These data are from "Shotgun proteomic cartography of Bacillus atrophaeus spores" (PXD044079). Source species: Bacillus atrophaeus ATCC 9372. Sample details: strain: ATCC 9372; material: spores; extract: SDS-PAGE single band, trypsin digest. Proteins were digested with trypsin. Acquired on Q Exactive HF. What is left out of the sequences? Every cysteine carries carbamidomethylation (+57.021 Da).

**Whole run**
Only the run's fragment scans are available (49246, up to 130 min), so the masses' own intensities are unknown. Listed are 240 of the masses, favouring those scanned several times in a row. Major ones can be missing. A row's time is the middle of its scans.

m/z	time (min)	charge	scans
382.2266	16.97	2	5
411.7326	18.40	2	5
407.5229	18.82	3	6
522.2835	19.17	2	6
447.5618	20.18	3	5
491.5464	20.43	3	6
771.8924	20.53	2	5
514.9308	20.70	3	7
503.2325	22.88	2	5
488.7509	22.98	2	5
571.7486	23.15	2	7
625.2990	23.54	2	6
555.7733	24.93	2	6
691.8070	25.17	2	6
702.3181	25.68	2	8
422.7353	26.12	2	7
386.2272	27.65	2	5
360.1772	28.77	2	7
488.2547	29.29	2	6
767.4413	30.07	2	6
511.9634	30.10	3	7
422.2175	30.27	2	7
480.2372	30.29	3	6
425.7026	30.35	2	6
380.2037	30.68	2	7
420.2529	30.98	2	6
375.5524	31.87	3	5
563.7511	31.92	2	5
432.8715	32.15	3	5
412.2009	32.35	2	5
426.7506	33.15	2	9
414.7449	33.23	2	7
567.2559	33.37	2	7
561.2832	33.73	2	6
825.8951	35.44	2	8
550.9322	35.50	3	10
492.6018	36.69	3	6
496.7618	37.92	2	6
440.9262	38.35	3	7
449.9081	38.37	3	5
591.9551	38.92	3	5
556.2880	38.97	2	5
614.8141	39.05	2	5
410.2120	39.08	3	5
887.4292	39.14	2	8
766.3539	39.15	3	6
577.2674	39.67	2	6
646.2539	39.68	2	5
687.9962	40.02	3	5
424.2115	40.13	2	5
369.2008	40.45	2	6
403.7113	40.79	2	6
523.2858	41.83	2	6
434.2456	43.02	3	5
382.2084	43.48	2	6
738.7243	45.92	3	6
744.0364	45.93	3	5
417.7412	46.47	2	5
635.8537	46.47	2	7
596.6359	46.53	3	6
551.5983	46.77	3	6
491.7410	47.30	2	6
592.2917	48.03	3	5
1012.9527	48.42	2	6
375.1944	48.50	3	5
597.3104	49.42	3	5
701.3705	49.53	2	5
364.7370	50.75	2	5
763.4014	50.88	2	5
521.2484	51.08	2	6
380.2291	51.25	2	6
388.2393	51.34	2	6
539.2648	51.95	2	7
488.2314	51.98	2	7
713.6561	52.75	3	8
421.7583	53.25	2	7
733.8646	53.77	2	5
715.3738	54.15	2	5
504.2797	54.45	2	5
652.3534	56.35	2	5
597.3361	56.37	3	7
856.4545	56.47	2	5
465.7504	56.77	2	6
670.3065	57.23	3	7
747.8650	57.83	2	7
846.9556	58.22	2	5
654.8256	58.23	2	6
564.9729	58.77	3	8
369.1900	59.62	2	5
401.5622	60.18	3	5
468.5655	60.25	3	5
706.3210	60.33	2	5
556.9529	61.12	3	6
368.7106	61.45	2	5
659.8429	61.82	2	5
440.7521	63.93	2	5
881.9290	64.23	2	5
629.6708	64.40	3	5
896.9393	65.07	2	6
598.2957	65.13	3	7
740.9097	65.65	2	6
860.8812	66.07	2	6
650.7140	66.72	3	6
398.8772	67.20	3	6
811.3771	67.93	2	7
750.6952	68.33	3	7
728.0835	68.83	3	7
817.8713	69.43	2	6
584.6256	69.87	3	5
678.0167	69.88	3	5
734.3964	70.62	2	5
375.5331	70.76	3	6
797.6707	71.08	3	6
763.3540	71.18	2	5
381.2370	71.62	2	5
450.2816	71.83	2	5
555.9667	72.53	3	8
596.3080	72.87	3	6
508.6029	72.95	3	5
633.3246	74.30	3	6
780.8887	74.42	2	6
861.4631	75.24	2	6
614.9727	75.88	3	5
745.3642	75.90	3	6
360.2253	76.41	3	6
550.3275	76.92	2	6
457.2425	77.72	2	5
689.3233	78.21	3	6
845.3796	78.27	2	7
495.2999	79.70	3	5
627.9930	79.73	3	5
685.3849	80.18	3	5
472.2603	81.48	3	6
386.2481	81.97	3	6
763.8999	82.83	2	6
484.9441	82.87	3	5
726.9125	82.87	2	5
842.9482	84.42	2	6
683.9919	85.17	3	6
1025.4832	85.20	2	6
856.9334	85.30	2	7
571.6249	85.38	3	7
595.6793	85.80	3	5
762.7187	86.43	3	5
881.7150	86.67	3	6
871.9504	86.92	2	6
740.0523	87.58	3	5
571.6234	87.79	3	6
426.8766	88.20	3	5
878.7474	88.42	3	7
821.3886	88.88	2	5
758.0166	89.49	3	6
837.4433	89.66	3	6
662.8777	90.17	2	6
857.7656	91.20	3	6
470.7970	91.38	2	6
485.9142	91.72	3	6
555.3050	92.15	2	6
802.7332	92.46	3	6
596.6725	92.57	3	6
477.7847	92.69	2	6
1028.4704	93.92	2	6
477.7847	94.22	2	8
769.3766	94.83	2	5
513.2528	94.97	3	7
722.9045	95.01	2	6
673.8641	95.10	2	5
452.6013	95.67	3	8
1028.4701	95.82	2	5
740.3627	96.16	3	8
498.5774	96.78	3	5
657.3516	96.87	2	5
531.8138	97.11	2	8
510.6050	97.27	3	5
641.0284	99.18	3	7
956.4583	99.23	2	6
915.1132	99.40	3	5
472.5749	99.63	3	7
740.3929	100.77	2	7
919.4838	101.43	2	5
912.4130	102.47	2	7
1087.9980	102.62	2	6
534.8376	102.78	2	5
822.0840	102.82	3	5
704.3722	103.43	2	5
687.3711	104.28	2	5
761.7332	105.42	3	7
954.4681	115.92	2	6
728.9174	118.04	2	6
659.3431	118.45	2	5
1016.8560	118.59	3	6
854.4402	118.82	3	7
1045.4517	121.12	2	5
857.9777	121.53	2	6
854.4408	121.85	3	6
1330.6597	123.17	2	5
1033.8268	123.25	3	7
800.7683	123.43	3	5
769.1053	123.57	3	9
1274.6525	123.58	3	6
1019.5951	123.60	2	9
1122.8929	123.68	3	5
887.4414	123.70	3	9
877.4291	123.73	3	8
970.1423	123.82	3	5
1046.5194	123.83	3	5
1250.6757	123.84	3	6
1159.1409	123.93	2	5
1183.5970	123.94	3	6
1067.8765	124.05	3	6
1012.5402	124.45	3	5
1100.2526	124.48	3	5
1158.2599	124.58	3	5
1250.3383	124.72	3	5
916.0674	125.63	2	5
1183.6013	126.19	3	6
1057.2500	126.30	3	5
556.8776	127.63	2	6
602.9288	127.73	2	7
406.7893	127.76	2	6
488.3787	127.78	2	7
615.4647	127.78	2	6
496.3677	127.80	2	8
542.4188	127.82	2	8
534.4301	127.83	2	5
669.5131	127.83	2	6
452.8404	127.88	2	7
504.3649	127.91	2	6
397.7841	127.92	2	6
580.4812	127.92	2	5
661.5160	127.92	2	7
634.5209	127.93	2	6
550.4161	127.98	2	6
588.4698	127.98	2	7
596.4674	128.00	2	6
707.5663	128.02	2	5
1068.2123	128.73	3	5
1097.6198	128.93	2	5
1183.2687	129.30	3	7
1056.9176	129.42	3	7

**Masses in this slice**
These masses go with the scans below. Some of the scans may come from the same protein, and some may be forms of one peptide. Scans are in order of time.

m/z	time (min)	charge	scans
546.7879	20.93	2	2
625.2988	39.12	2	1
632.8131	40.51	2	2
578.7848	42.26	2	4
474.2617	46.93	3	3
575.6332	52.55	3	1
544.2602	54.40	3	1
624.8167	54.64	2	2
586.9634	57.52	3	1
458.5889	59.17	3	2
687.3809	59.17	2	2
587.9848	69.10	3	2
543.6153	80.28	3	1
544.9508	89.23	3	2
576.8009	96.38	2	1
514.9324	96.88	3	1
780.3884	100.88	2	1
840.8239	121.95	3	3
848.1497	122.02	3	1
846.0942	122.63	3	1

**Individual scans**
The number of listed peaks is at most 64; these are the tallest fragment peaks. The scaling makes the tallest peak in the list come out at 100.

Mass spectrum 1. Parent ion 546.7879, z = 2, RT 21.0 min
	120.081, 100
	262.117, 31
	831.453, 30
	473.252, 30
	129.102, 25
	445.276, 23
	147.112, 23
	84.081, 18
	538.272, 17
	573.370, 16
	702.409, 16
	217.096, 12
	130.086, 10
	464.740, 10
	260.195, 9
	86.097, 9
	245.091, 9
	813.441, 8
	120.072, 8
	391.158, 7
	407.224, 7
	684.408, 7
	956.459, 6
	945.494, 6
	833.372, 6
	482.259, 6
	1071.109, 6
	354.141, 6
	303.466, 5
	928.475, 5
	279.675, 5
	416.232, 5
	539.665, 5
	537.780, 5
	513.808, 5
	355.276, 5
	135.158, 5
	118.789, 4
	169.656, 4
Candidate sequences:
1) FNEEKGQLK (very high)
Fragment matches:
	120.081, 100 imm. F
	262.117, 31 b2
	831.453, 30 y7
	473.252, 30 y8++
	129.102, 25 y1-H2O
	445.276, 23 y4
	147.112, 23 y1
	84.081, 18 imm. K-NH3
	538.272, 17 parent-NH3++
	573.370, 16 y5
	702.409, 16 y6
	217.096, 12 unassigned
	130.086, 10 y1-NH3
	464.740, 10 y8-NH3++
	260.195, 9 y2
	86.097, 9 imm. L/I
	245.091, 9 b2-NH3
	813.441, 8 y7-H2O
	120.072, 8 unassigned
	391.158, 7 b3
	407.224, 7 y7-H2O++
	684.408, 7 y6-H2O
	956.459, 6 unassigned
	945.494, 6 y8
	833.372, 6 b7
	482.259, 6 unassigned
	1071.109, 6 unassigned
	354.141, 6 unassigned
	303.466, 5 unassigned
	928.475, 5 y8-NH3
	279.675, 5 unassigned
	416.232, 5 y7++
	539.665, 5 unassigned
	537.780, 5 parent-H2O++
	513.808, 5 unassigned
	355.276, 5 unassigned
	135.158, 5 unassigned
	118.789, 4 unassigned
	169.656, 4 unassigned

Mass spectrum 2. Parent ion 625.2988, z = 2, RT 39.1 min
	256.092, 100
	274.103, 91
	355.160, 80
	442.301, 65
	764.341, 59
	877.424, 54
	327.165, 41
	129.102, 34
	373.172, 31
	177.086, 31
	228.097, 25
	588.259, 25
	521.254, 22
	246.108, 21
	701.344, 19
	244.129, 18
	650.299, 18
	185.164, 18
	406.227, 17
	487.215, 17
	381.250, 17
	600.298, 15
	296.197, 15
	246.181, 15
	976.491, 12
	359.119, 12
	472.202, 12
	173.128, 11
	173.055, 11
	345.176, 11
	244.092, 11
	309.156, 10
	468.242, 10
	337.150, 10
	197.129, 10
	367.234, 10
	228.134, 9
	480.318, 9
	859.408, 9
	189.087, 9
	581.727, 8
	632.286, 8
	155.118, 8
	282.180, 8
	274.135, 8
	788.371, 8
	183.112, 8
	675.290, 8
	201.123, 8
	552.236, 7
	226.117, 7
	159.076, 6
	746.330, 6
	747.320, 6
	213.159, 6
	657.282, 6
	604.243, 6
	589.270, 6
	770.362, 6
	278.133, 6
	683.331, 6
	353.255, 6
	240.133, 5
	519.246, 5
Candidate sequences:
1) DGTVINEDKTSA (very high)
Fragment matches:
	256.092, 100 b3-H2O
	274.103, 91 b3
	355.160, 80 b4-H2O
	442.301, 65 unassigned
	764.341, 59 y7
	877.424, 54 y8
	327.165, 41 unassigned
	129.102, 34 unassigned
	373.172, 31 b4
	177.086, 31 y2
	228.097, 25 unassigned
	588.259, 25 unassigned
	521.254, 22 y5
	246.108, 21 a3
	701.344, 19 unassigned
	244.129, 18 DK internal
	650.299, 18 y6
	185.164, 18 VI-CO internal
	406.227, 17 y4
	487.215, 17 NEDK internal
	381.250, 17 unassigned
	600.298, 15 b6
	296.197, 15 unassigned
	246.181, 15 unassigned
	976.491, 12 y9
	359.119, 12 NED internal
	472.202, 12 INED internal
	173.128, 11 TV-CO internal
	173.055, 11 b2
	345.176, 11 a4
	244.092, 11 NE internal
	309.156, 10 unassigned
	468.242, 10 b5-H2O
	337.150, 10 unassigned
	197.129, 10 unassigned
	367.234, 10 unassigned
	228.134, 9 IN internal
	480.318, 9 unassigned
	859.408, 9 y8-H2O
	189.087, 9 TS internal
	581.727, 8 unassigned
	632.286, 8 y6-H2O
	155.118, 8 unassigned
	282.180, 8 unassigned
	274.135, 8 unassigned
	788.371, 8 unassigned
	183.112, 8 TV-H2O internal
	675.290, 8 unassigned
	201.123, 8 TV internal
	552.236, 7 unassigned
	226.117, 7 unassigned
	159.076, 6 y2-H2O
	746.330, 6 y7-H2O
	747.320, 6 y7-NH3
	213.159, 6 VI internal
	657.282, 6 unassigned
	604.243, 6 unassigned
	589.270, 6 unassigned
	770.362, 6 unassigned
	278.133, 6 y3
	683.331, 6 unassigned
	353.255, 6 unassigned
	240.133, 5 unassigned
	519.246, 5 unassigned

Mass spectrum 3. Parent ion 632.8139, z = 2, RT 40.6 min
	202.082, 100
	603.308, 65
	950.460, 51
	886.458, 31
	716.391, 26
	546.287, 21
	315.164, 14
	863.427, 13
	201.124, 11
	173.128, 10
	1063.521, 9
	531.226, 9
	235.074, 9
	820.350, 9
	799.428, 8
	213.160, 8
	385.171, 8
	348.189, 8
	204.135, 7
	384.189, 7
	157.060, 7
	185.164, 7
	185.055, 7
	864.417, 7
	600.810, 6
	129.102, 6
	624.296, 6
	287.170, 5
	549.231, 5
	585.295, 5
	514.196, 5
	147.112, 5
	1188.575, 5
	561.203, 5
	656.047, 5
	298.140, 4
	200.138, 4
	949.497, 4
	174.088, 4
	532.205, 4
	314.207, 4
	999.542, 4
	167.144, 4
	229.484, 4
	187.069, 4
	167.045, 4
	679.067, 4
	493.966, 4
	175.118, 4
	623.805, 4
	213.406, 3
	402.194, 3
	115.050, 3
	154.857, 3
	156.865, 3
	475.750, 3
Candidate sequences:
1) SNISM[Oxidation]IGPTGSGK (very high)
Fragment matches:
	202.082, 100 b2
	603.308, 65 y7
	950.460, 51 y10
	886.458, 31 y10-CH4SO
	716.391, 26 y8
	546.287, 21 y6
	315.164, 14 b3
	863.427, 13 y9
	201.124, 11 IS internal
	173.128, 10 IS-CO internal
	1063.521, 9 unassigned
	531.226, 9 b5-H2O
	235.074, 9 SM[Oxidation] internal
	820.350, 9 unassigned
	799.428, 8 y9-CH4SO
	213.160, 8 unassigned
	385.171, 8 b4-NH3
	348.189, 8 y4
	204.135, 7 y2
	384.189, 7 b4-H2O
	157.060, 7 unassigned
	185.164, 7 unassigned
	185.055, 7 b2-NH3
	864.417, 7 unassigned
	600.810, 6 parent-CH4SO++
	129.102, 6 y1-H2O
	624.296, 6 parent-NH3++
	287.170, 5 a3
	549.231, 5 b5
	585.295, 5 y7-H2O
	514.196, 5 unassigned
	147.112, 5 y1
	1188.575, 5 unassigned
	561.203, 5 unassigned
	656.047, 5 unassigned
	298.140, 4 b3-NH3
	200.138, 4 unassigned
	949.497, 4 unassigned
	174.088, 4 a2
	532.205, 4 b5-NH3
	314.207, 4 unassigned
	999.542, 4 y11-CH4SO
	167.144, 4 unassigned
	229.484, 4 unassigned
	187.069, 4 unassigned
	167.045, 4 unassigned
	679.067, 4 unassigned
	493.966, 4 unassigned
	175.118, 4 unassigned
	623.805, 4 parent-H2O++
	213.406, 3 unassigned
	402.194, 3 b4
	115.050, 3 unassigned
	154.857, 3 unassigned
	156.865, 3 unassigned
	475.750, 3 unassigned

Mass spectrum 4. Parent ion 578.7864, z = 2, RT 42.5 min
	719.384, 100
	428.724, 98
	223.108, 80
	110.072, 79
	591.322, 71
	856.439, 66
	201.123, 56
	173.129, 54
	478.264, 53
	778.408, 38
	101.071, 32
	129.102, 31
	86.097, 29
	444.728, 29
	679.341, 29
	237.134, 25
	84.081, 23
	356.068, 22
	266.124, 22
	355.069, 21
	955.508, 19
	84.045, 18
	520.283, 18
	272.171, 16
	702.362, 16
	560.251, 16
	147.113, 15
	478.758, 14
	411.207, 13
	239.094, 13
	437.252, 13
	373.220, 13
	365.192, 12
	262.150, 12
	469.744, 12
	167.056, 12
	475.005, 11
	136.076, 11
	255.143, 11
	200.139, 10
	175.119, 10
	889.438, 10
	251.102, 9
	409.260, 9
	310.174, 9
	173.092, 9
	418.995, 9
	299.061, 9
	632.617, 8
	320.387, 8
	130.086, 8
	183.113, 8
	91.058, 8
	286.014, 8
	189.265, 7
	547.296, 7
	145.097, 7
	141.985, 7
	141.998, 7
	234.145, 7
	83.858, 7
Candidate sequences:
1) SYQVSNPAYK (very high)
Fragment matches:
	719.384, 100 unassigned
	428.724, 98 unassigned
	223.108, 80 a2
	110.072, 79 unassigned
	591.322, 71 unassigned
	856.439, 66 unassigned
	201.123, 56 unassigned
	173.129, 54 unassigned
	478.264, 53 y4
	778.408, 38 y7
	101.071, 32 imm. Q
	129.102, 31 y1-H2O
	86.097, 29 unassigned
	444.728, 29 y8-H2O++
	679.341, 29 y6
	237.134, 25 unassigned
	84.081, 23 imm. K-NH3
	356.068, 22 unassigned
	266.124, 22 unassigned
	355.069, 21 unassigned
	955.508, 19 unassigned
	84.045, 18 imm. Q-NH3
	520.283, 18 unassigned
	272.171, 16 unassigned
	702.362, 16 unassigned
	560.251, 16 unassigned
	147.113, 15 y1
	478.758, 14 unassigned
	411.207, 13 unassigned
	239.094, 13 unassigned
	437.252, 13 unassigned
	373.220, 13 unassigned
	365.192, 12 unassigned
	262.150, 12 unassigned
	469.744, 12 unassigned
	167.056, 12 unassigned
	475.005, 11 unassigned
	136.076, 11 imm. Y
	255.143, 11 unassigned
	200.139, 10 unassigned
	175.119, 10 unassigned
	889.438, 10 y8-NH3
	251.102, 9 b2
	409.260, 9 unassigned
	310.174, 9 y2
	173.092, 9 unassigned
	418.995, 9 unassigned
	299.061, 9 unassigned
	632.617, 8 unassigned
	320.387, 8 unassigned
	130.086, 8 y1-NH3
	183.113, 8 unassigned
	91.058, 8 unassigned
	286.014, 8 unassigned
	189.265, 7 unassigned
	547.296, 7 unassigned
	145.097, 7 unassigned
	141.985, 7 unassigned
	141.998, 7 unassigned
	234.145, 7 unassigned
	83.858, 7 unassigned
Likely interfering peptide: SLVHQAFTPR/2 at m/z 578.32, with y1 175.119, b2 201.123, y2 272.171, y3 373.220, b4 437.252, y4 520.283, y5 591.322, y6 719.384, y7 856.439, y8 955.508

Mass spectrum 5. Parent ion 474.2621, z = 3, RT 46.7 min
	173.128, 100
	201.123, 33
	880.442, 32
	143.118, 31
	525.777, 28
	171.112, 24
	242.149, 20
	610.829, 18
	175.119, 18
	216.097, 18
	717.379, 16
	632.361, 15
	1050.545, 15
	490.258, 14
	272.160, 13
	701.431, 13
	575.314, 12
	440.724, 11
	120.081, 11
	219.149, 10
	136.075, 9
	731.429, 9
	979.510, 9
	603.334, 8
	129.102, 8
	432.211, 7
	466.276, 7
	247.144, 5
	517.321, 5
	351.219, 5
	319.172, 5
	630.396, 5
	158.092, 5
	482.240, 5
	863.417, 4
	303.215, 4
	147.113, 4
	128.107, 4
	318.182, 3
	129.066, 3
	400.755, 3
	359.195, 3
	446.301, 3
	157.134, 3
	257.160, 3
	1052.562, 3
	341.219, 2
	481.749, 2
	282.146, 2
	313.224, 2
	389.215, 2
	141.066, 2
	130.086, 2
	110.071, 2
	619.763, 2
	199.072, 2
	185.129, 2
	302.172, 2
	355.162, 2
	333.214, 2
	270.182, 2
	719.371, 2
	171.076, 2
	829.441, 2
Candidate sequences:
1) SLAVAVYNHYKR (very high)
Fragment matches:
	173.128, 100 a2
	201.123, 33 b2
	880.442, 32 y6
	143.118, 31 AV-CO internal
	525.777, 28 y8++
	171.112, 24 AV internal
	242.149, 20 AVA internal
	610.829, 18 y10++
	175.119, 18 y1
	216.097, 18 unassigned
	717.379, 16 y5
	632.361, 15 unassigned
	1050.545, 15 y8
	490.258, 14 y7++
	272.160, 13 b3
	701.431, 13 unassigned
	575.314, 12 y9++
	440.724, 11 y6++
	120.081, 11 unassigned
	219.149, 10 unassigned
	136.075, 9 imm. Y
	731.429, 9 unassigned
	979.510, 9 y7
	603.334, 8 y4
	129.102, 8 unassigned
	432.211, 7 y6-NH3++
	466.276, 7 y3
	247.144, 5 unassigned
	517.321, 5 unassigned
	351.219, 5 unassigned
	319.172, 5 unassigned
	630.396, 5 unassigned
	158.092, 5 y1-NH3
	482.240, 5 unassigned
	863.417, 4 y6-NH3
	303.215, 4 y2
	147.113, 4 unassigned
	128.107, 4 unassigned
	318.182, 3 unassigned
	129.066, 3 unassigned
	400.755, 3 unassigned
	359.195, 3 y5++
	446.301, 3 unassigned
	157.134, 3 LA-CO internal
	257.160, 3 unassigned
	1052.562, 3 unassigned
	341.219, 2 AVAV internal
	481.749, 2 y7-NH3++
	282.146, 2 unassigned
	313.224, 2 unassigned
	389.215, 2 unassigned
	141.066, 2 unassigned
	130.086, 2 unassigned
	110.071, 2 imm. H
	619.763, 2 unassigned
	199.072, 2 unassigned
	185.129, 2 LA internal
	302.172, 2 y4++
	355.162, 2 unassigned
	333.214, 2 unassigned
	270.182, 2 VAV internal
	719.371, 2 unassigned
	171.076, 2 unassigned
	829.441, 2 unassigned

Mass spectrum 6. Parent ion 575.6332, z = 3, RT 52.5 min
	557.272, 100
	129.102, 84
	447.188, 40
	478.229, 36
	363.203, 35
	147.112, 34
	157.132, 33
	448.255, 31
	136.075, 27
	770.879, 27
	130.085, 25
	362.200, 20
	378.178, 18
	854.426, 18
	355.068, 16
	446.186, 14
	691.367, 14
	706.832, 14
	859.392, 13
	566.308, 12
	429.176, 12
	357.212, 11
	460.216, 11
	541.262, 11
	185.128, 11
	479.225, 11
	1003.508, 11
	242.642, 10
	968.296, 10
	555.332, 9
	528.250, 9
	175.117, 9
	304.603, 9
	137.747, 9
Candidate sequences:
1) AIKDISDQYDKPGFK (high)
Fragment matches:
	557.272, 100 unassigned
	129.102, 84 y1-H2O
	447.188, 40 unassigned
	478.229, 36 unassigned
	363.203, 35 unassigned
	147.112, 34 y1
	157.132, 33 a2
	448.255, 31 y4
	136.075, 27 imm. Y
	770.879, 27 y13++
	130.085, 25 y1-NH3
	362.200, 20 unassigned
	378.178, 18 unassigned
	854.426, 18 y7
	355.068, 16 unassigned
	446.186, 14 unassigned
	691.367, 14 y6
	706.832, 14 y12++
	859.392, 13 unassigned
	566.308, 12 unassigned
	429.176, 12 unassigned
	357.212, 11 IKD internal
	460.216, 11 unassigned
	541.262, 11 unassigned
	185.128, 11 b2
	479.225, 11 unassigned
	1003.508, 11 unassigned
	242.642, 10 unassigned
	968.296, 10 unassigned
	555.332, 9 unassigned
	528.250, 9 unassigned
	175.117, 9 unassigned
	304.603, 9 unassigned
	137.747, 9 unassigned

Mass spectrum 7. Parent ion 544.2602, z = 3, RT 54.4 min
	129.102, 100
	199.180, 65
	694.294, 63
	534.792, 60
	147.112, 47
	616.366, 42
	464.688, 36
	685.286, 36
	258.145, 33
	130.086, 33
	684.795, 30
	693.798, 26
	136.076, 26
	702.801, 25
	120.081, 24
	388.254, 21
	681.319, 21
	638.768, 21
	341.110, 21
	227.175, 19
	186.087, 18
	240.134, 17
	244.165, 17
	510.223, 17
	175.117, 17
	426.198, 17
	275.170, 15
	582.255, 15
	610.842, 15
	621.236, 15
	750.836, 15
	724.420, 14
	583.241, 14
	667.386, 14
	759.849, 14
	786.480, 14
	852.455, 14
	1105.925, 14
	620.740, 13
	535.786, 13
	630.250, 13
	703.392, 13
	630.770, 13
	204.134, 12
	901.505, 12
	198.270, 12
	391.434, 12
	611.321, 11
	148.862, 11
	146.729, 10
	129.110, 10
Candidate sequences:
1) LIQAADYDVEKAEK with a calcium ion in place of two protons (+37.947 Da) (unlocalised) (low)
Fragment matches:
	129.102, 100 y1-H2O
	199.180, 65 a2
	694.294, 63 y12-NH3++
	534.792, 60 unassigned
	147.112, 47 y1
	616.366, 42 unassigned
	464.688, 36 unassigned
	685.286, 36 unassigned
	258.145, 33 y2-H2O
	130.086, 33 y1-NH3
	684.795, 30 unassigned
	693.798, 26 y12-H2O++
	136.076, 26 imm. Y
	702.801, 25 y12++
	120.081, 24 unassigned
	388.254, 21 unassigned
	681.319, 21 unassigned
	638.768, 21 y11++
	341.110, 21 unassigned
	227.175, 19 b2
	186.087, 18 unassigned
	240.134, 17 unassigned
	244.165, 17 unassigned
	510.223, 17 y8++
	175.117, 17 unassigned
	426.198, 17 unassigned
	275.170, 15 unassigned
	582.255, 15 unassigned
	610.842, 15 unassigned
	621.236, 15 unassigned
	750.836, 15 y13-NH3++
	724.420, 14 unassigned
	583.241, 14 unassigned
	667.386, 14 unassigned
	759.849, 14 unassigned
	786.480, 14 unassigned
	852.455, 14 unassigned
	1105.925, 14 unassigned
	620.740, 13 unassigned
	535.786, 13 unassigned
	630.250, 13 y11-NH3++
	703.392, 13 y6
	630.770, 13 unassigned
	204.134, 12 unassigned
	901.505, 12 unassigned
	198.270, 12 unassigned
	391.434, 12 unassigned
	611.321, 11 unassigned
	148.862, 11 unassigned
	146.729, 10 unassigned
	129.110, 10 unassigned

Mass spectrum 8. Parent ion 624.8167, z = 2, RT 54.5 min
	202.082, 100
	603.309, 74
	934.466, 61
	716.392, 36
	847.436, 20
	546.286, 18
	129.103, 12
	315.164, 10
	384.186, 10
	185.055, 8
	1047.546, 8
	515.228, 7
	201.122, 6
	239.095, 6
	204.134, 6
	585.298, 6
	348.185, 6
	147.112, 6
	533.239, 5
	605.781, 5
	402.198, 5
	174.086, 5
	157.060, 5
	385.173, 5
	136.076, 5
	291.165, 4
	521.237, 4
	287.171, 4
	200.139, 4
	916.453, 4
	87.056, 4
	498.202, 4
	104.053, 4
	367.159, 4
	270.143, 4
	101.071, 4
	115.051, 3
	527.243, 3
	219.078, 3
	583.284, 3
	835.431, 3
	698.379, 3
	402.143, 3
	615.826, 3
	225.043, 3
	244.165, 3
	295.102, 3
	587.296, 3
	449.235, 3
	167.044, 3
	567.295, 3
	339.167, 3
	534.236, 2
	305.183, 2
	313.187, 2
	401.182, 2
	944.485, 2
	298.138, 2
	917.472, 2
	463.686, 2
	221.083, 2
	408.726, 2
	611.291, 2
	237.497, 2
Compared with scan 3, the neutral mass is about 15.99 Da lighter. Recurring here: that scan's b3, b4, y1, y2, y4, y6, y7 and y8. Moved by the same mass: scan 3's b5 to 533.239, y9 to 847.436, y10 to 934.466.
Candidate sequences:
1) SNISMIGPTGSGK (very high)
Fragment matches:
	202.082, 100 b2
	603.309, 74 y7
	934.466, 61 y10
	716.392, 36 y8
	847.436, 20 y9
	546.286, 18 y6
	129.103, 12 y1-H2O
	315.164, 10 b3
	384.186, 10 b4-H2O
	185.055, 8 b2-NH3
	1047.546, 8 y11
	515.228, 7 b5-H2O
	201.122, 6 IS internal
	239.095, 6 unassigned
	204.134, 6 y2
	585.298, 6 y7-H2O
	348.185, 6 y4
	147.112, 6 y1
	533.239, 5 b5
	605.781, 5 unassigned
	402.198, 5 b4
	174.086, 5 a2
	157.060, 5 unassigned
	385.173, 5 b4-NH3
	136.076, 5 unassigned
	291.165, 4 y3
	521.237, 4 unassigned
	287.171, 4 a3
	200.139, 4 unassigned
	916.453, 4 y10-H2O
	87.056, 4 imm. N
	498.202, 4 unassigned
	104.053, 4 imm. M
	367.159, 4 unassigned
	270.143, 4 unassigned
	101.071, 4 unassigned
	115.051, 3 unassigned
	527.243, 3 unassigned
	219.078, 3 SM internal
	583.284, 3 unassigned
	835.431, 3 unassigned
	698.379, 3 y8-H2O
	402.143, 3 unassigned
	615.826, 3 unassigned
	225.043, 3 unassigned
	244.165, 3 unassigned
	295.102, 3 unassigned
	587.296, 3 unassigned
	449.235, 3 y5
	167.044, 3 unassigned
	567.295, 3 unassigned
	339.167, 3 unassigned
	534.236, 2 unassigned
	305.183, 2 unassigned
	313.187, 2 unassigned
	401.182, 2 unassigned
	944.485, 2 unassigned
	298.138, 2 b3-NH3
	917.472, 2 unassigned
	463.686, 2 unassigned
	221.083, 2 unassigned
	408.726, 2 unassigned
	611.291, 2 unassigned
	237.497, 2 unassigned

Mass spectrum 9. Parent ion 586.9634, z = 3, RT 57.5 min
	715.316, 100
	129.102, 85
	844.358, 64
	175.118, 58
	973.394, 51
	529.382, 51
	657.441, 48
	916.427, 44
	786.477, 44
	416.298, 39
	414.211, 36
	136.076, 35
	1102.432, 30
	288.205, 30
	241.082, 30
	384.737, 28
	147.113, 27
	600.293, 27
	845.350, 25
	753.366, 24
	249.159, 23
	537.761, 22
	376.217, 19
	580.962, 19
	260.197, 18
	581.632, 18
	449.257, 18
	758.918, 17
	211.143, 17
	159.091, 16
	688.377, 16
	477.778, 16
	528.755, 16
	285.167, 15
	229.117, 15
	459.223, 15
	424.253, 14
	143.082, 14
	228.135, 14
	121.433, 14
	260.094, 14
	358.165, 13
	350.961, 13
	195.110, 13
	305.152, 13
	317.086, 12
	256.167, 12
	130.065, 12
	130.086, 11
Candidate sequences:
1) RQEWDEEEQLKLR (very high)
Fragment matches:
	715.316, 100 b5
	129.102, 85 unassigned
	844.358, 64 b6
	175.118, 58 y1
	973.394, 51 b7
	529.382, 51 y4
	657.441, 48 y5
	916.427, 44 unassigned
	786.477, 44 y6
	416.298, 39 y3
	414.211, 36 b3
	136.076, 35 unassigned
	1102.432, 30 b8
	288.205, 30 y2
	241.082, 30 unassigned
	384.737, 28 y6-H2O++
	147.113, 27 unassigned
	600.293, 27 b4
	845.350, 25 unassigned
	753.366, 24 unassigned
	249.159, 23 unassigned
	537.761, 22 unassigned
	376.217, 19 unassigned
	580.962, 19 parent-H2O+++
	260.197, 18 unassigned
	581.632, 18 unassigned
	449.257, 18 y7-H2O++
	758.918, 17 unassigned
	211.143, 17 unassigned
	159.091, 16 imm. W
	688.377, 16 unassigned
	477.778, 16 unassigned
	528.755, 16 unassigned
	285.167, 15 b2
	229.117, 15 unassigned
	459.223, 15 unassigned
	424.253, 14 unassigned
	143.082, 14 unassigned
	228.135, 14 unassigned
	121.433, 14 unassigned
	260.094, 14 unassigned
	358.165, 13 b5++
	350.961, 13 unassigned
	195.110, 13 unassigned
	305.152, 13 unassigned
	317.086, 12 unassigned
	256.167, 12 unassigned
	130.065, 12 unassigned
	130.086, 11 unassigned

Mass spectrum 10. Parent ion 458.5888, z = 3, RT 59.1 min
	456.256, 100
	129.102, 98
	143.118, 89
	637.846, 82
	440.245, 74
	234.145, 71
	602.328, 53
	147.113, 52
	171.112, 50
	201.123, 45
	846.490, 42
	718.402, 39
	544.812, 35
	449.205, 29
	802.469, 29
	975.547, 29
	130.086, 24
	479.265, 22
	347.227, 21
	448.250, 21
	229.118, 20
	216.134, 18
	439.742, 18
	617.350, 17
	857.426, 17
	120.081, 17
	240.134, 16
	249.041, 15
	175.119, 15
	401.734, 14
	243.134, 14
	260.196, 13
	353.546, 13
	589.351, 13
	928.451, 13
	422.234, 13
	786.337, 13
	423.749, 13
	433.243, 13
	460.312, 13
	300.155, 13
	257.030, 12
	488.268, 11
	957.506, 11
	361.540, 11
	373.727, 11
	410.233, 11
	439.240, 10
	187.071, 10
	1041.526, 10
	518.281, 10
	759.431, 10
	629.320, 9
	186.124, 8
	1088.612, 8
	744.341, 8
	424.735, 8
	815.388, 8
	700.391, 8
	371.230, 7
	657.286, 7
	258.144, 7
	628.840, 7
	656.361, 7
Candidate sequences:
1) VADLEKEELLSK (very high)
Fragment matches:
	456.256, 100 unassigned
	129.102, 98 y1-H2O
	143.118, 89 a2
	637.846, 82 y11++
	440.245, 74 unassigned
	234.145, 71 y2
	602.328, 53 y10++
	147.113, 52 y1
	171.112, 50 b2
	201.123, 45 LS internal
	846.490, 42 y7
	718.402, 39 y6
	544.812, 35 y9++
	449.205, 29 b8-NH3++
	802.469, 29 unassigned
	975.547, 29 y8
	130.086, 24 y1-NH3
	479.265, 22 y8-H2O++
	347.227, 21 y3
	448.250, 21 unassigned
	229.118, 20 DL internal
	216.134, 18 y2-H2O
	439.742, 18 unassigned
	617.350, 17 unassigned
	857.426, 17 unassigned
	120.081, 17 unassigned
	240.134, 16 unassigned
	249.041, 15 unassigned
	175.119, 15 unassigned
	401.734, 14 unassigned
	243.134, 14 LE internal
	260.196, 13 unassigned
	353.546, 13 unassigned
	589.351, 13 y5
	928.451, 13 unassigned
	422.234, 13 unassigned
	786.337, 13 unassigned
	423.749, 13 y7++
	433.243, 13 unassigned
	460.312, 13 y4
	300.155, 13 ADL internal
	257.030, 12 unassigned
	488.268, 11 y8++
	957.506, 11 unassigned
	361.540, 11 unassigned
	373.727, 11 unassigned
	410.233, 11 unassigned
	439.240, 10 unassigned
	187.071, 10 AD internal
	1041.526, 10 unassigned
	518.281, 10 unassigned
	759.431, 10 unassigned
	629.320, 9 unassigned
	186.124, 8 unassigned
	1088.612, 8 y9
	744.341, 8 unassigned
	424.735, 8 unassigned
	815.388, 8 unassigned
	700.391, 8 y6-H2O
	371.230, 7 LEK internal
	657.286, 7 unassigned
	258.144, 7 a3
	628.840, 7 y11-H2O++
	656.361, 7 b6

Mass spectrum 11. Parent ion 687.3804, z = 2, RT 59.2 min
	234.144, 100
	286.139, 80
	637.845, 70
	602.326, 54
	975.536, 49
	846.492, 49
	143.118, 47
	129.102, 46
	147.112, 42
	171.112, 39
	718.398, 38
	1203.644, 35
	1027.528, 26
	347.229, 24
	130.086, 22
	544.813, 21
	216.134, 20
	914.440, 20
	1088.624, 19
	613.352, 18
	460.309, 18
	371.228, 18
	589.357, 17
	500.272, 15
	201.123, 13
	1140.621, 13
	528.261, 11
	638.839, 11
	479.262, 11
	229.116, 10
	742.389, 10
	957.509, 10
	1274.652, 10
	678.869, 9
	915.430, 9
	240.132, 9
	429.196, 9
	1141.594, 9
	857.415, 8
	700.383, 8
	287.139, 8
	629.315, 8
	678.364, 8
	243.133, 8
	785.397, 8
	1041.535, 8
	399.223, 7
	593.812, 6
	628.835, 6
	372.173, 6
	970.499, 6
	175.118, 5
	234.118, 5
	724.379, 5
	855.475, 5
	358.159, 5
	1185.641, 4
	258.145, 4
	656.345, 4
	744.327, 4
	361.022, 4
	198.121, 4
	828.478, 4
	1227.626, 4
Same neutral mass as scan 10, in a different charge state and at about the same time. Shared peaks include that scan's y5, y6, y7, y8, y9, y9++, y10++ and y11++.
Candidate sequences:
1) VADLEKEELLSK (very high)
Fragment matches:
	234.144, 100 y2
	286.139, 80 b3
	637.845, 70 y11++
	602.326, 54 y10++
	975.536, 49 y8
	846.492, 49 y7
	143.118, 47 a2
	129.102, 46 y1-H2O
	147.112, 42 y1
	171.112, 39 b2
	718.398, 38 y6
	1203.644, 35 y10
	1027.528, 26 b9
	347.229, 24 y3
	130.086, 22 y1-NH3
	544.813, 21 y9++
	216.134, 20 y2-H2O
	914.440, 20 b8
	1088.624, 19 y9
	613.352, 18 unassigned
	460.309, 18 y4
	371.228, 18 a4
	589.357, 17 y5
	500.272, 15 a5
	201.123, 13 LS internal
	1140.621, 13 b10
	528.261, 11 b5
	638.839, 11 unassigned
	479.262, 11 y8-H2O++
	229.116, 10 DL internal
	742.389, 10 unassigned
	957.509, 10 unassigned
	1274.652, 10 unassigned
	678.869, 9 parent-NH3++
	915.430, 9 unassigned
	240.132, 9 unassigned
	429.196, 9 ADLE internal
	1141.594, 9 unassigned
	857.415, 8 unassigned
	700.383, 8 y6-H2O
	287.139, 8 unassigned
	629.315, 8 unassigned
	678.364, 8 unassigned
	243.133, 8 LE internal
	785.397, 8 b7
	1041.535, 8 unassigned
	399.223, 7 b4
	593.812, 6 y10-NH3++
	628.835, 6 y11-H2O++
	372.173, 6 EEL internal
	970.499, 6 unassigned
	175.118, 5 unassigned
	234.118, 5 unassigned
	724.379, 5 unassigned
	855.475, 5 unassigned
	358.159, 5 DLE internal
	1185.641, 4 y10-H2O
	258.145, 4 a3
	656.345, 4 unassigned
	744.327, 4 unassigned
	361.022, 4 unassigned
	198.121, 4 unassigned
	828.478, 4 y7-H2O
	1227.626, 4 unassigned

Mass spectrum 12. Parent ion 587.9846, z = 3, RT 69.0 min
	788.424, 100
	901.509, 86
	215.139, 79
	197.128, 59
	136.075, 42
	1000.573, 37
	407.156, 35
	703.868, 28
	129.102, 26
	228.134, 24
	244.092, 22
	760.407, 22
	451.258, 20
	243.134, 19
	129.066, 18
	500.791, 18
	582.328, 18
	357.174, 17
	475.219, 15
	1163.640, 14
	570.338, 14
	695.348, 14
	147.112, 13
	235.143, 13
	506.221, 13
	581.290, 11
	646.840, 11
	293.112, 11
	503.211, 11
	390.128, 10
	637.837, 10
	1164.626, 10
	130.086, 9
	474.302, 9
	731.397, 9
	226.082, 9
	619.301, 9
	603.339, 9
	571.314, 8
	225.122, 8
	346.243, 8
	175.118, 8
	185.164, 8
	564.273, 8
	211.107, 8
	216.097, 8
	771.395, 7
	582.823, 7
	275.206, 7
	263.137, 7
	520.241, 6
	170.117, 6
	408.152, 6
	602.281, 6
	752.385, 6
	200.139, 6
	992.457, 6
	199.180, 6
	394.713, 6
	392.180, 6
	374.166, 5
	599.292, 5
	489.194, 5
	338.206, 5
Candidate sequences:
1) EILNEYVIGQEQAKK (very high)
Fragment matches:
	788.424, 100 y7
	901.509, 86 y8
	215.139, 79 a2
	197.128, 59 unassigned
	136.075, 42 imm. Y
	1000.573, 37 y9
	407.156, 35 NEY internal
	703.868, 28 y12++
	129.102, 26 y1-H2O
	228.134, 24 LN internal
	244.092, 22 NE internal
	760.407, 22 y13++
	451.258, 20 y8++
	243.134, 19 b2
	129.066, 18 unassigned
	500.791, 18 y9++
	582.328, 18 y10++
	357.174, 17 LNE internal
	475.219, 15 unassigned
	1163.640, 14 y10
	570.338, 14 unassigned
	695.348, 14 y12-NH3++
	147.112, 13 y1
	235.143, 13 YV-CO internal
	506.221, 13 NEYV internal
	581.290, 11 b5-H2O
	646.840, 11 y11++
	293.112, 11 EY internal
	503.211, 11 unassigned
	390.128, 10 unassigned
	637.837, 10 y11-H2O++
	1164.626, 10 unassigned
	130.086, 9 y1-NH3
	474.302, 9 y4
	731.397, 9 y6
	226.082, 9 NE-H2O internal
	619.301, 9 unassigned
	603.339, 9 y5
	571.314, 8 unassigned
	225.122, 8 b2-H2O
	346.243, 8 y3
	175.118, 8 unassigned
	185.164, 8 unassigned
	564.273, 8 unassigned
	211.107, 8 unassigned
	216.097, 8 NE-CO internal
	771.395, 7 y7-NH3
	582.823, 7 unassigned
	275.206, 7 y2
	263.137, 7 YV internal
	520.241, 6 LNEY internal
	170.117, 6 unassigned
	408.152, 6 unassigned
	602.281, 6 unassigned
	752.385, 6 unassigned
	200.139, 6 AK internal
	992.457, 6 unassigned
	199.180, 6 unassigned
	394.713, 6 y7++
	392.180, 6 EYV internal
	374.166, 5 unassigned
	599.292, 5 b5
	489.194, 5 unassigned
	338.206, 5 b3-H2O

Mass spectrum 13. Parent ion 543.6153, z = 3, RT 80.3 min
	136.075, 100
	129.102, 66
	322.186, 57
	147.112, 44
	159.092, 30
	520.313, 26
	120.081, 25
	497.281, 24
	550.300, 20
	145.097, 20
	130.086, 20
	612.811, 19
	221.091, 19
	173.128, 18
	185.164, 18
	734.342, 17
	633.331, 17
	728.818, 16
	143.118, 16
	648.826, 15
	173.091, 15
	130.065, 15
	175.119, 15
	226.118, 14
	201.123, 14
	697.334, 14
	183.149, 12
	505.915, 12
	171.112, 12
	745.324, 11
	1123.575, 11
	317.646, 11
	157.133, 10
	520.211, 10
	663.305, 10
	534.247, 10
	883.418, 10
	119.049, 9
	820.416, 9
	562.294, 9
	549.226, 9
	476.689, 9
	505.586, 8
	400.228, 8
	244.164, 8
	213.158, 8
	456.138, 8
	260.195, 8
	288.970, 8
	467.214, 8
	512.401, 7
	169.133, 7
Candidate sequences:
1) YGIATSSDWKPYIK (high)
Fragment matches:
	136.075, 100 imm. Y
	129.102, 66 y1-H2O
	322.186, 57 unassigned
	147.112, 44 y1
	159.092, 30 imm. W
	520.313, 26 y4
	120.081, 25 unassigned
	497.281, 24 unassigned
	550.300, 20 unassigned
	145.097, 20 unassigned
	130.086, 20 y1-NH3
	612.811, 19 y10++
	221.091, 19 b2
	173.128, 18 unassigned
	185.164, 18 unassigned
	734.342, 17 unassigned
	633.331, 17 unassigned
	728.818, 16 unassigned
	143.118, 16 unassigned
	648.826, 15 unassigned
	173.091, 15 unassigned
	130.065, 15 unassigned
	175.119, 15 unassigned
	226.118, 14 unassigned
	201.123, 14 unassigned
	697.334, 14 unassigned
	183.149, 12 unassigned
	505.915, 12 unassigned
	171.112, 12 unassigned
	745.324, 11 unassigned
	1123.575, 11 y9
	317.646, 11 unassigned
	157.133, 10 unassigned
	520.211, 10 unassigned
	663.305, 10 unassigned
	534.247, 10 unassigned
	883.418, 10 unassigned
	119.049, 9 unassigned
	820.416, 9 unassigned
	562.294, 9 y9++
	549.226, 9 unassigned
	476.689, 9 unassigned
	505.586, 8 unassigned
	400.228, 8 unassigned
	244.164, 8 unassigned
	213.158, 8 unassigned
	456.138, 8 unassigned
	260.195, 8 y2
	288.970, 8 unassigned
	467.214, 8 unassigned
	512.401, 7 unassigned
	169.133, 7 unassigned

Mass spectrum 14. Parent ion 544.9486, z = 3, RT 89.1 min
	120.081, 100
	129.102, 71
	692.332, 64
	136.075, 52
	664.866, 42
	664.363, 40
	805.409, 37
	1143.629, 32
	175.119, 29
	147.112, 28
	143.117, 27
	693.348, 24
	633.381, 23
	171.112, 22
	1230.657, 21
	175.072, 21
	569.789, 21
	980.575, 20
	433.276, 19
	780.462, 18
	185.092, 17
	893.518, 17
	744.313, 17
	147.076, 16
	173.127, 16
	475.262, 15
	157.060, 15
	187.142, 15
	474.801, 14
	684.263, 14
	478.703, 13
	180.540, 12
Candidate sequences:
1) SSMPSYSLFSLGTKK (very high)
Fragment matches:
	120.081, 100 imm. F
	129.102, 71 y1-H2O
	692.332, 64 unassigned
	136.075, 52 imm. Y
	664.866, 42 y12++ M+1
	664.363, 40 y12++
	805.409, 37 unassigned
	1143.629, 32 y10
	175.119, 29 unassigned
	147.112, 28 y1
	143.117, 27 LG-CO internal
	693.348, 24 unassigned
	633.381, 23 y6
	171.112, 22 LG internal
	1230.657, 21 y11
	175.072, 21 b2
	569.789, 21 unassigned
	980.575, 20 y9
	433.276, 19 y4
	780.462, 18 y7
	185.092, 17 PS internal
	893.518, 17 unassigned
	744.313, 17 unassigned
	147.076, 16 a2
	173.127, 16 unassigned
	475.262, 15 unassigned
	157.060, 15 b2-H2O
	187.142, 15 unassigned
	474.801, 14 unassigned
	684.263, 14 unassigned
	478.703, 13 unassigned
	180.540, 12 unassigned

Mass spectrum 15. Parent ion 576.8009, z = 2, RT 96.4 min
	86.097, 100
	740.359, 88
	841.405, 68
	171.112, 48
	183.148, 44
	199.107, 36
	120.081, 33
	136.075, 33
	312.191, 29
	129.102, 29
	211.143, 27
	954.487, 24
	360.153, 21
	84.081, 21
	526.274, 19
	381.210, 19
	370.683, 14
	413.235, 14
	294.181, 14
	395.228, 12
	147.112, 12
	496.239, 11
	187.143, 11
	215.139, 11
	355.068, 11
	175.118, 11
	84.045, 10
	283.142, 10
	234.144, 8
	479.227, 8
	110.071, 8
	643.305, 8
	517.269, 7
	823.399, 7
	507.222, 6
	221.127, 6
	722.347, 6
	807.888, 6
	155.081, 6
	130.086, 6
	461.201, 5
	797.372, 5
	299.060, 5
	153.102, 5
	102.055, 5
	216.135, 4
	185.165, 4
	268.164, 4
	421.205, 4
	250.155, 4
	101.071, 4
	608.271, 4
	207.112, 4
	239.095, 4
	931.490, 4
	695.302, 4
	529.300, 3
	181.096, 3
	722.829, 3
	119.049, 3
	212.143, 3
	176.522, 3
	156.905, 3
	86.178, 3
Candidate sequences:
1) TPITPFDFSK (very high)
Fragment matches:
	86.097, 100 imm. L/I
	740.359, 88 y6
	841.405, 68 y7
	171.112, 48 a2
	183.148, 44 PI-CO internal
	199.107, 36 b2
	120.081, 33 imm. F
	136.075, 33 unassigned
	312.191, 29 b3
	129.102, 29 y1-H2O
	211.143, 27 PI internal
	954.487, 24 y8
	360.153, 21 PFD internal
	84.081, 21 imm. K-NH3
	526.274, 19 y9++
	381.210, 19 y3
	370.683, 14 y6++
	413.235, 14 b4
	294.181, 14 b3-H2O
	395.228, 12 b4-H2O
	147.112, 12 y1
	496.239, 11 y4
	187.143, 11 IT-CO internal
	215.139, 11 IT internal
	355.068, 11 unassigned
	175.118, 11 unassigned
	84.045, 10 unassigned
	283.142, 10 unassigned
	234.144, 8 y2
	479.227, 8 unassigned
	110.071, 8 unassigned
	643.305, 8 y5
	517.269, 7 y9-H2O++
	823.399, 7 y7-H2O
	507.222, 6 PFDF internal
	221.127, 6 unassigned
	722.347, 6 y6-H2O
	807.888, 6 unassigned
	155.081, 6 unassigned
	130.086, 6 y1-NH3
	461.201, 5 TPFD internal
	797.372, 5 unassigned
	299.060, 5 unassigned
	153.102, 5 unassigned
	102.055, 5 unassigned
	216.135, 4 y2-H2O
	185.165, 4 unassigned
	268.164, 4 unassigned
	421.205, 4 y7++
	250.155, 4 unassigned
	101.071, 4 unassigned
	608.271, 4 unassigned
	207.112, 4 unassigned
	239.095, 4 unassigned
	931.490, 4 unassigned
	695.302, 4 unassigned
	529.300, 3 unassigned
	181.096, 3 b2-H2O
	722.829, 3 unassigned
	119.049, 3 unassigned
	212.143, 3 unassigned
	176.522, 3 unassigned
	156.905, 3 unassigned
	86.178, 3 unassigned

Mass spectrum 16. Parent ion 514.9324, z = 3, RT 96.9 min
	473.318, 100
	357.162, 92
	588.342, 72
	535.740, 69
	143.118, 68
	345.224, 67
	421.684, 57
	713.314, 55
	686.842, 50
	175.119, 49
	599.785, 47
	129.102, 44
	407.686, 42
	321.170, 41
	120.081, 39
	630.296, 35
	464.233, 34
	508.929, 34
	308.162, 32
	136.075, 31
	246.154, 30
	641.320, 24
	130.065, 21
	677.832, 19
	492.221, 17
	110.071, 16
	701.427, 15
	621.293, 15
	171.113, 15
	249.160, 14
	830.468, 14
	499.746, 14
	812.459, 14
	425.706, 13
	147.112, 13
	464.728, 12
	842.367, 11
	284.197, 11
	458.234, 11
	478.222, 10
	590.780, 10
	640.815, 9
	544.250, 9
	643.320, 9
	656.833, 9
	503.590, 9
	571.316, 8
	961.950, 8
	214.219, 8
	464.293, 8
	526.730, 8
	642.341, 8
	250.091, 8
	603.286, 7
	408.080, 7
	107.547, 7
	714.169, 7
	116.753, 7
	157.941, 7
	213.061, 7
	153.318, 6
Candidate sequences:
1) GIIYIDEIDKVAR with a calcium ion in place of two protons (+37.947 Da); the site is not settled (high)
Fragment matches:
	473.318, 100 y4
	357.162, 92 unassigned
	588.342, 72 y5
	535.740, 69 unassigned
	143.118, 68 a2
	345.224, 67 y3
	421.684, 57 unassigned
	713.314, 55 b6
	686.842, 50 y11++
	175.119, 49 y1
	599.785, 47 b10++
	129.102, 44 unassigned
	407.686, 42 unassigned
	321.170, 41 unassigned
	120.081, 39 unassigned
	630.296, 35 y10++
	464.233, 34 unassigned
	508.929, 34 parent-H2O+++
	308.162, 32 unassigned
	136.075, 31 imm. Y
	246.154, 30 y2
	641.320, 24 unassigned
	130.065, 21 unassigned
	677.832, 19 y11-H2O++
	492.221, 17 y8++
	110.071, 16 unassigned
	701.427, 15 y6
	621.293, 15 y10-H2O++
	171.113, 15 b2
	249.160, 14 unassigned
	830.468, 14 y7
	499.746, 14 unassigned
	812.459, 14 y7-H2O
	425.706, 13 unassigned
	147.112, 13 unassigned
	464.728, 12 unassigned
	842.367, 11 b7
	284.197, 11 b3
	458.234, 11 unassigned
	478.222, 10 unassigned
	590.780, 10 b10-H2O++
	640.815, 9 b11-NH3++
	544.250, 9 unassigned
	643.320, 9 unassigned
	656.833, 9 unassigned
	503.590, 9 unassigned
	571.316, 8 y5-NH3
	961.950, 8 unassigned
	214.219, 8 unassigned
	464.293, 8 unassigned
	526.730, 8 unassigned
	642.341, 8 unassigned
	250.091, 8 unassigned
	603.286, 7 unassigned
	408.080, 7 unassigned
	107.547, 7 unassigned
	714.169, 7 unassigned
	116.753, 7 unassigned
	157.941, 7 unassigned
	213.061, 7 unassigned
	153.318, 6 unassigned

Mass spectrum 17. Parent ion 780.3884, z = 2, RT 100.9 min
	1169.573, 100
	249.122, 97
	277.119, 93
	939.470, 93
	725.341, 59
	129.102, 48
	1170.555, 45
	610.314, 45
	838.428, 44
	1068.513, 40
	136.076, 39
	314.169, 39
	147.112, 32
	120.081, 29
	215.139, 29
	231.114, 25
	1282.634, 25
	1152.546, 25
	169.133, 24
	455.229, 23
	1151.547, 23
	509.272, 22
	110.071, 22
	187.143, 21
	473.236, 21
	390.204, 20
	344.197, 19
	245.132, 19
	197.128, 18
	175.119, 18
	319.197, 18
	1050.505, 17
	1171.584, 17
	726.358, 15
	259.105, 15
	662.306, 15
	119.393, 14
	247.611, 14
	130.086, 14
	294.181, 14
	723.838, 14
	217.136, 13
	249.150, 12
Candidate sequences:
1) EFITETIDTNTFK isolated at M+1 (very high)
Fragment matches:
	1169.573, 100 y10
	249.122, 97 a2
	277.119, 93 b2
	939.470, 93 y8
	725.341, 59 y6
	129.102, 48 y1-H2O
	1170.555, 45 unassigned
	610.314, 45 y5
	838.428, 44 y7
	1068.513, 40 y9
	136.076, 39 unassigned
	314.169, 39 unassigned
	147.112, 32 y1
	120.081, 29 imm. F
	215.139, 29 IT internal
	231.114, 25 unassigned
	1282.634, 25 y11
	1152.546, 25 y10-NH3
	169.133, 24 unassigned
	455.229, 23 unassigned
	1151.547, 23 y10-H2O
	509.272, 22 y4
	110.071, 22 unassigned
	187.143, 21 IT-CO internal
	473.236, 21 b4-H2O
	390.204, 20 b3
	344.197, 19 unassigned
	245.132, 19 unassigned
	197.128, 18 IT-H2O internal
	175.119, 18 unassigned
	319.197, 18 unassigned
	1050.505, 17 b9
	1171.584, 17 unassigned
	726.358, 15 unassigned
	259.105, 15 b2-H2O
	662.306, 15 unassigned
	119.393, 14 unassigned
	247.611, 14 unassigned
	130.086, 14 y1-NH3
	294.181, 14 y2
	723.838, 14 unassigned
	217.136, 13 unassigned
	249.150, 12 unassigned

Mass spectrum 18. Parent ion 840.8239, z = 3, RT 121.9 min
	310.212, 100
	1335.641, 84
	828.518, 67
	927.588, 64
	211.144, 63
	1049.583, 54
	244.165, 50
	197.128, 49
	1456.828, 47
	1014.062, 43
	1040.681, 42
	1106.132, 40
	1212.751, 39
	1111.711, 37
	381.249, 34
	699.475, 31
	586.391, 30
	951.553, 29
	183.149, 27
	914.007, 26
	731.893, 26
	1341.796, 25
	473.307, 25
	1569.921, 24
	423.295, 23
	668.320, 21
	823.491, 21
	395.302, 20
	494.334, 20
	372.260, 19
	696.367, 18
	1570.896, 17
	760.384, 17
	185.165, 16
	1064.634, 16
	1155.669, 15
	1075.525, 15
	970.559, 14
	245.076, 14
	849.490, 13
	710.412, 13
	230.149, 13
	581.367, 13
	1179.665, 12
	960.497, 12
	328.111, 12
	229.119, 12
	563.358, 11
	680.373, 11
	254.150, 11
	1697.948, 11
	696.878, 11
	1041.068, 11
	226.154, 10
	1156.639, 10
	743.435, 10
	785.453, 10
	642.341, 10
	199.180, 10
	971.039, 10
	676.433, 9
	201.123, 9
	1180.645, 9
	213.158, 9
Candidate sequences:
1) LPVIASLEQLDETALVEILTKPK (very high)
Fragment matches:
	310.212, 100 b3
	1335.641, 84 unassigned
	828.518, 67 y7
	927.588, 64 y8
	211.144, 63 b2
	1049.583, 54 y19++
	244.165, 50 y2
	197.128, 49 PV internal
	1456.828, 47 y13
	1014.062, 43 y18++
	1040.681, 42 y9
	1106.132, 40 y20++
	1212.751, 39 y11
	1111.711, 37 y10
	381.249, 34 PVIA internal
	699.475, 31 y6
	586.391, 30 y5
	951.553, 29 b9
	183.149, 27 a2
	914.007, 26 y16++
	731.893, 26 unassigned
	1341.796, 25 y12
	473.307, 25 y4
	1569.921, 24 y14
	423.295, 23 b4
	668.320, 21 unassigned
	823.491, 21 b8
	395.302, 20 a4
	494.334, 20 b5
	372.260, 19 y3
	696.367, 18 unassigned
	1570.896, 17 unassigned
	760.384, 17 unassigned
	185.165, 16 VI-CO internal
	1064.634, 16 b10
	1155.669, 15 y21++
	1075.525, 15 unassigned
	970.559, 14 y17++
	245.076, 14 DE internal
	849.490, 13 y15++
	710.412, 13 unassigned
	230.149, 13 TK internal
	581.367, 13 b6
	1179.665, 12 b11
	960.497, 12 unassigned
	328.111, 12 unassigned
	229.119, 12 LD internal
	563.358, 11 b6-H2O
	680.373, 11 unassigned
	254.150, 11 unassigned
	1697.948, 11 y15
	696.878, 11 unassigned
	1041.068, 11 y19-NH3++
	226.154, 10 y2-H2O
	1156.639, 10 unassigned
	743.435, 10 unassigned
	785.453, 10 y14++
	642.341, 10 unassigned
	199.180, 10 unassigned
	971.039, 10 unassigned
	676.433, 9 b7-H2O
	201.123, 9 SL internal
	1180.645, 9 unassigned
	213.158, 9 VI internal

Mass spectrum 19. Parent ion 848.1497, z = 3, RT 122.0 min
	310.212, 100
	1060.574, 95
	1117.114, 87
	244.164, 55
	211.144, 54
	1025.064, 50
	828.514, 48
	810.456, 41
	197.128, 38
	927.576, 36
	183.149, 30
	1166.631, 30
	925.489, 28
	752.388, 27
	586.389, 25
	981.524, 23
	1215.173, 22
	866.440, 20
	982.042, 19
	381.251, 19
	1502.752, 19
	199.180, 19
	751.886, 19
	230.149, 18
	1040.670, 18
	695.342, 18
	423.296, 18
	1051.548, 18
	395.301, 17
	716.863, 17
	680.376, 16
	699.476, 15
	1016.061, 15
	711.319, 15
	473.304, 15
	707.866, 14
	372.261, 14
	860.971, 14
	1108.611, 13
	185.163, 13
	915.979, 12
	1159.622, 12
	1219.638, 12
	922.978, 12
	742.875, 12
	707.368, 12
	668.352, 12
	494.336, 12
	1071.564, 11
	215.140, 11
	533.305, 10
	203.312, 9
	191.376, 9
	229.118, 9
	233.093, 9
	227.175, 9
Against scan 18, this peptide measures about 21.98 Da heavier. The peaks in common include scan 18's y2, y3, y4, y5, y6, y7, y8 and y9. Shifted by that mass, divided by the ion's charge: that scan's y18++ to 1025.064, y19++ to 1060.574, y20++ to 1117.114.
Candidate sequences:
1) LPVIASLEQLDETALVEILTKPK plus a sodium ion in place of a proton (+21.982 Da), site not determined (high)
Fragment matches:
	310.212, 100 b3
	1060.574, 95 y19++
	1117.114, 87 y20++
	244.164, 55 y2
	211.144, 54 b2
	1025.064, 50 y18++
	828.514, 48 y7
	810.456, 41 y22+++
	197.128, 38 PV internal
	927.576, 36 y8
	183.149, 30 a2
	1166.631, 30 y21++
	925.489, 28 unassigned
	752.388, 27 unassigned
	586.389, 25 y5
	981.524, 23 y17++
	1215.173, 22 y22++
	866.440, 20 unassigned
	982.042, 19 unassigned
	381.251, 19 PVIA internal
	1502.752, 19 b14
	199.180, 19 IL-CO internal
	751.886, 19 unassigned
	230.149, 18 TK internal
	1040.670, 18 y9
	695.342, 18 unassigned
	423.296, 18 b4
	1051.548, 18 unassigned
	395.301, 17 a4
	716.863, 17 unassigned
	680.376, 16 unassigned
	699.476, 15 y6
	1016.061, 15 y18-H2O++
	711.319, 15 unassigned
	473.304, 15 y4
	707.866, 14 unassigned
	372.261, 14 y3
	860.971, 14 unassigned
	1108.611, 13 y20-NH3++
	185.163, 13 unassigned
	915.979, 12 y16-H2O++
	1159.622, 12 unassigned
	1219.638, 12 unassigned
	922.978, 12 unassigned
	742.875, 12 unassigned
	707.368, 12 unassigned
	668.352, 12 unassigned
	494.336, 12 b5
	1071.564, 11 unassigned
	215.140, 11 LT internal
	533.305, 10 unassigned
	203.312, 9 unassigned
	191.376, 9 unassigned
	229.118, 9 LD internal
	233.093, 9 unassigned
	227.175, 9 IL internal

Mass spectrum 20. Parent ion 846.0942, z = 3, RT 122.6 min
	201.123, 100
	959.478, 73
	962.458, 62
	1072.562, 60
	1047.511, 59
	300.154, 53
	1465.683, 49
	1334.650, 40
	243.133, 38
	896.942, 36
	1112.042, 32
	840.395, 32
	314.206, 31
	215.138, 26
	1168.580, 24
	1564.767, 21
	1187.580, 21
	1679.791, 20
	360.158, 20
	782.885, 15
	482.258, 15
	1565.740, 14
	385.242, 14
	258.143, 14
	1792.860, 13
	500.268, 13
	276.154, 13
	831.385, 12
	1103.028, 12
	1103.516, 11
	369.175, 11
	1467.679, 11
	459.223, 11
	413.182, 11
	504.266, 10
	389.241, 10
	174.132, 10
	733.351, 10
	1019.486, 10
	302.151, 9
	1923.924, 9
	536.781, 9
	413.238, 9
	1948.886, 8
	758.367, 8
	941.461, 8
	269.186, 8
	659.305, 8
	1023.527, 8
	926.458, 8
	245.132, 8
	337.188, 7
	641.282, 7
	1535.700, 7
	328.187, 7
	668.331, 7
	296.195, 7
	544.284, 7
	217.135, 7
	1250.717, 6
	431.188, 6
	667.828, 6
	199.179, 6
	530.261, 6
Candidate sequences:
1) SIIEGIMLDVMFDLPSRDDIEK (very high)
Fragment matches:
	201.123, 100 b2
	959.478, 73 y8
	962.458, 62 y16++
	1072.562, 60 y9
	1047.511, 59 y18++
	300.154, 53 IEG internal
	1465.683, 49 y12
	1334.650, 40 y11
	243.133, 38 IE internal
	896.942, 36 y15++
	1112.042, 32 y19++
	840.395, 32 y14++
	314.206, 31 b3
	215.138, 26 IE-CO internal
	1168.580, 24 y20++
	1564.767, 21 y13
	1187.580, 21 y10
	1679.791, 20 y14
	360.158, 20 MLD internal
	782.885, 15 y13++
	482.258, 15 b5-H2O
	1565.740, 14 unassigned
	385.242, 14 unassigned
	258.143, 14 y2-H2O
	1792.860, 13 y15
	500.268, 13 b5
	276.154, 13 y2
	831.385, 12 y14-H2O++
	1103.028, 12 y19-H2O++
	1103.516, 11 y19-NH3++
	369.175, 11 unassigned
	1467.679, 11 unassigned
	459.223, 11 MLDV internal
	413.182, 11 unassigned
	504.266, 10 y4
	389.241, 10 y3
	174.132, 10 unassigned
	733.351, 10 y12++
	1019.486, 10 unassigned
	302.151, 9 GIM internal
	1923.924, 9 y16
	536.781, 9 y9++
	413.238, 9 IIEG internal
	1948.886, 8 unassigned
	758.367, 8 y6-NH3
	941.461, 8 y8-H2O
	269.186, 8 unassigned
	659.305, 8 unassigned
	1023.527, 8 unassigned
	926.458, 8 unassigned
	245.132, 8 IM internal
	337.188, 7 unassigned
	641.282, 7 unassigned
	1535.700, 7 unassigned
	328.187, 7 LDV internal
	668.331, 7 y11++ M+1
	296.195, 7 b3-H2O
	544.284, 7 unassigned
	217.135, 7 IM-CO internal
	1250.717, 6 unassigned
	431.188, 6 unassigned
	667.828, 6 y11++
	199.179, 6 unassigned
	530.261, 6 unassigned

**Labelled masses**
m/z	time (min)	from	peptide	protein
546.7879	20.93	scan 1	FNEEKGQLK	clpX
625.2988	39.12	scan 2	DGTVINEDKTSA	clpX
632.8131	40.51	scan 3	SNISM[Oxidation]IGPTGSGK	clpX
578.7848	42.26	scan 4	SYQVSNPAYK	YerI (A0ABN3ZAE1)
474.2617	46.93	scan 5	SLAVAVYNHYKR	clpX
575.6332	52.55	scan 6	AIKDISDQYDKPGFK	Regulator of YycFG (A0ABM5M327)
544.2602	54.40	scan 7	LIQAADYDVEKAEK, carrying a calcium ion in place of two protons (+37.947 Da) at an undetermined site (only a guess)	clpX, if the peptide is right
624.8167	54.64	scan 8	SNISMIGPTGSGK	clpX
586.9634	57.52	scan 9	RQEWDEEEQLKLR	YerI (A0ABN3ZAE1)
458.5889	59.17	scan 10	VADLEKEELLSK	clpX
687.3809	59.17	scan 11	VADLEKEELLSK	clpX
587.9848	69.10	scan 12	EILNEYVIGQEQAKK	clpX
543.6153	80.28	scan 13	YGIATSSDWKPYIK	Transcriptional regulator (A0ABM5LZ63)
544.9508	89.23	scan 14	SSMPSYSLFSLGTKK	Regulator of YycFG (A0ABM5M327)
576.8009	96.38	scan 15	TPITPFDFSK	YerI (A0ABN3ZAE1)
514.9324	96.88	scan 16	GIIYIDEIDKVAR with a calcium ion in place of two protons (+37.947 Da) (unlocalised)	clpX
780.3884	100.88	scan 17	EFITETIDTNTFK isolated at M+1	Regulator of YycFG (A0ABM5M327)
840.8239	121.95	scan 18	LPVIASLEQLDETALVEILTKPK	clpX
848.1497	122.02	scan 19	LPVIASLEQLDETALVEILTKPK and a sodium ion in place of a proton (+21.982 Da), position not fixed by the fragments	clpX
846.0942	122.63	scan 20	SIIEGIMLDVMFDLPSRDDIEK	clpX

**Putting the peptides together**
- Scans 1, 2, 3, 5, 8, 10, 11, 12, 16, 18, 19 and 20: 9 peptides of ATP-dependent Clp protease ATP-binding subunit ClpX (clpX, A0ABM5LZN5). These scans cover residues 4-12, 69-95, 110-122, 176-188, 272-283, 302-324, 368-389 and 409-420 of its 420 residues. Scan 7 may belong here too.
- Scans 4, 9 and 15: 3 peptides of YerI (BATR1942_00855, A0ABN3ZAE1). These scans cover residues 143-165 and 322-331 of its 333 residues.
- Scans 6, 14 and 17: 3 peptides of Regulator of YycFG (BATR1942_18285, A0ABM5M327). These scans cover residues 96-110, 200-214 and 229-241 of its 450 residues.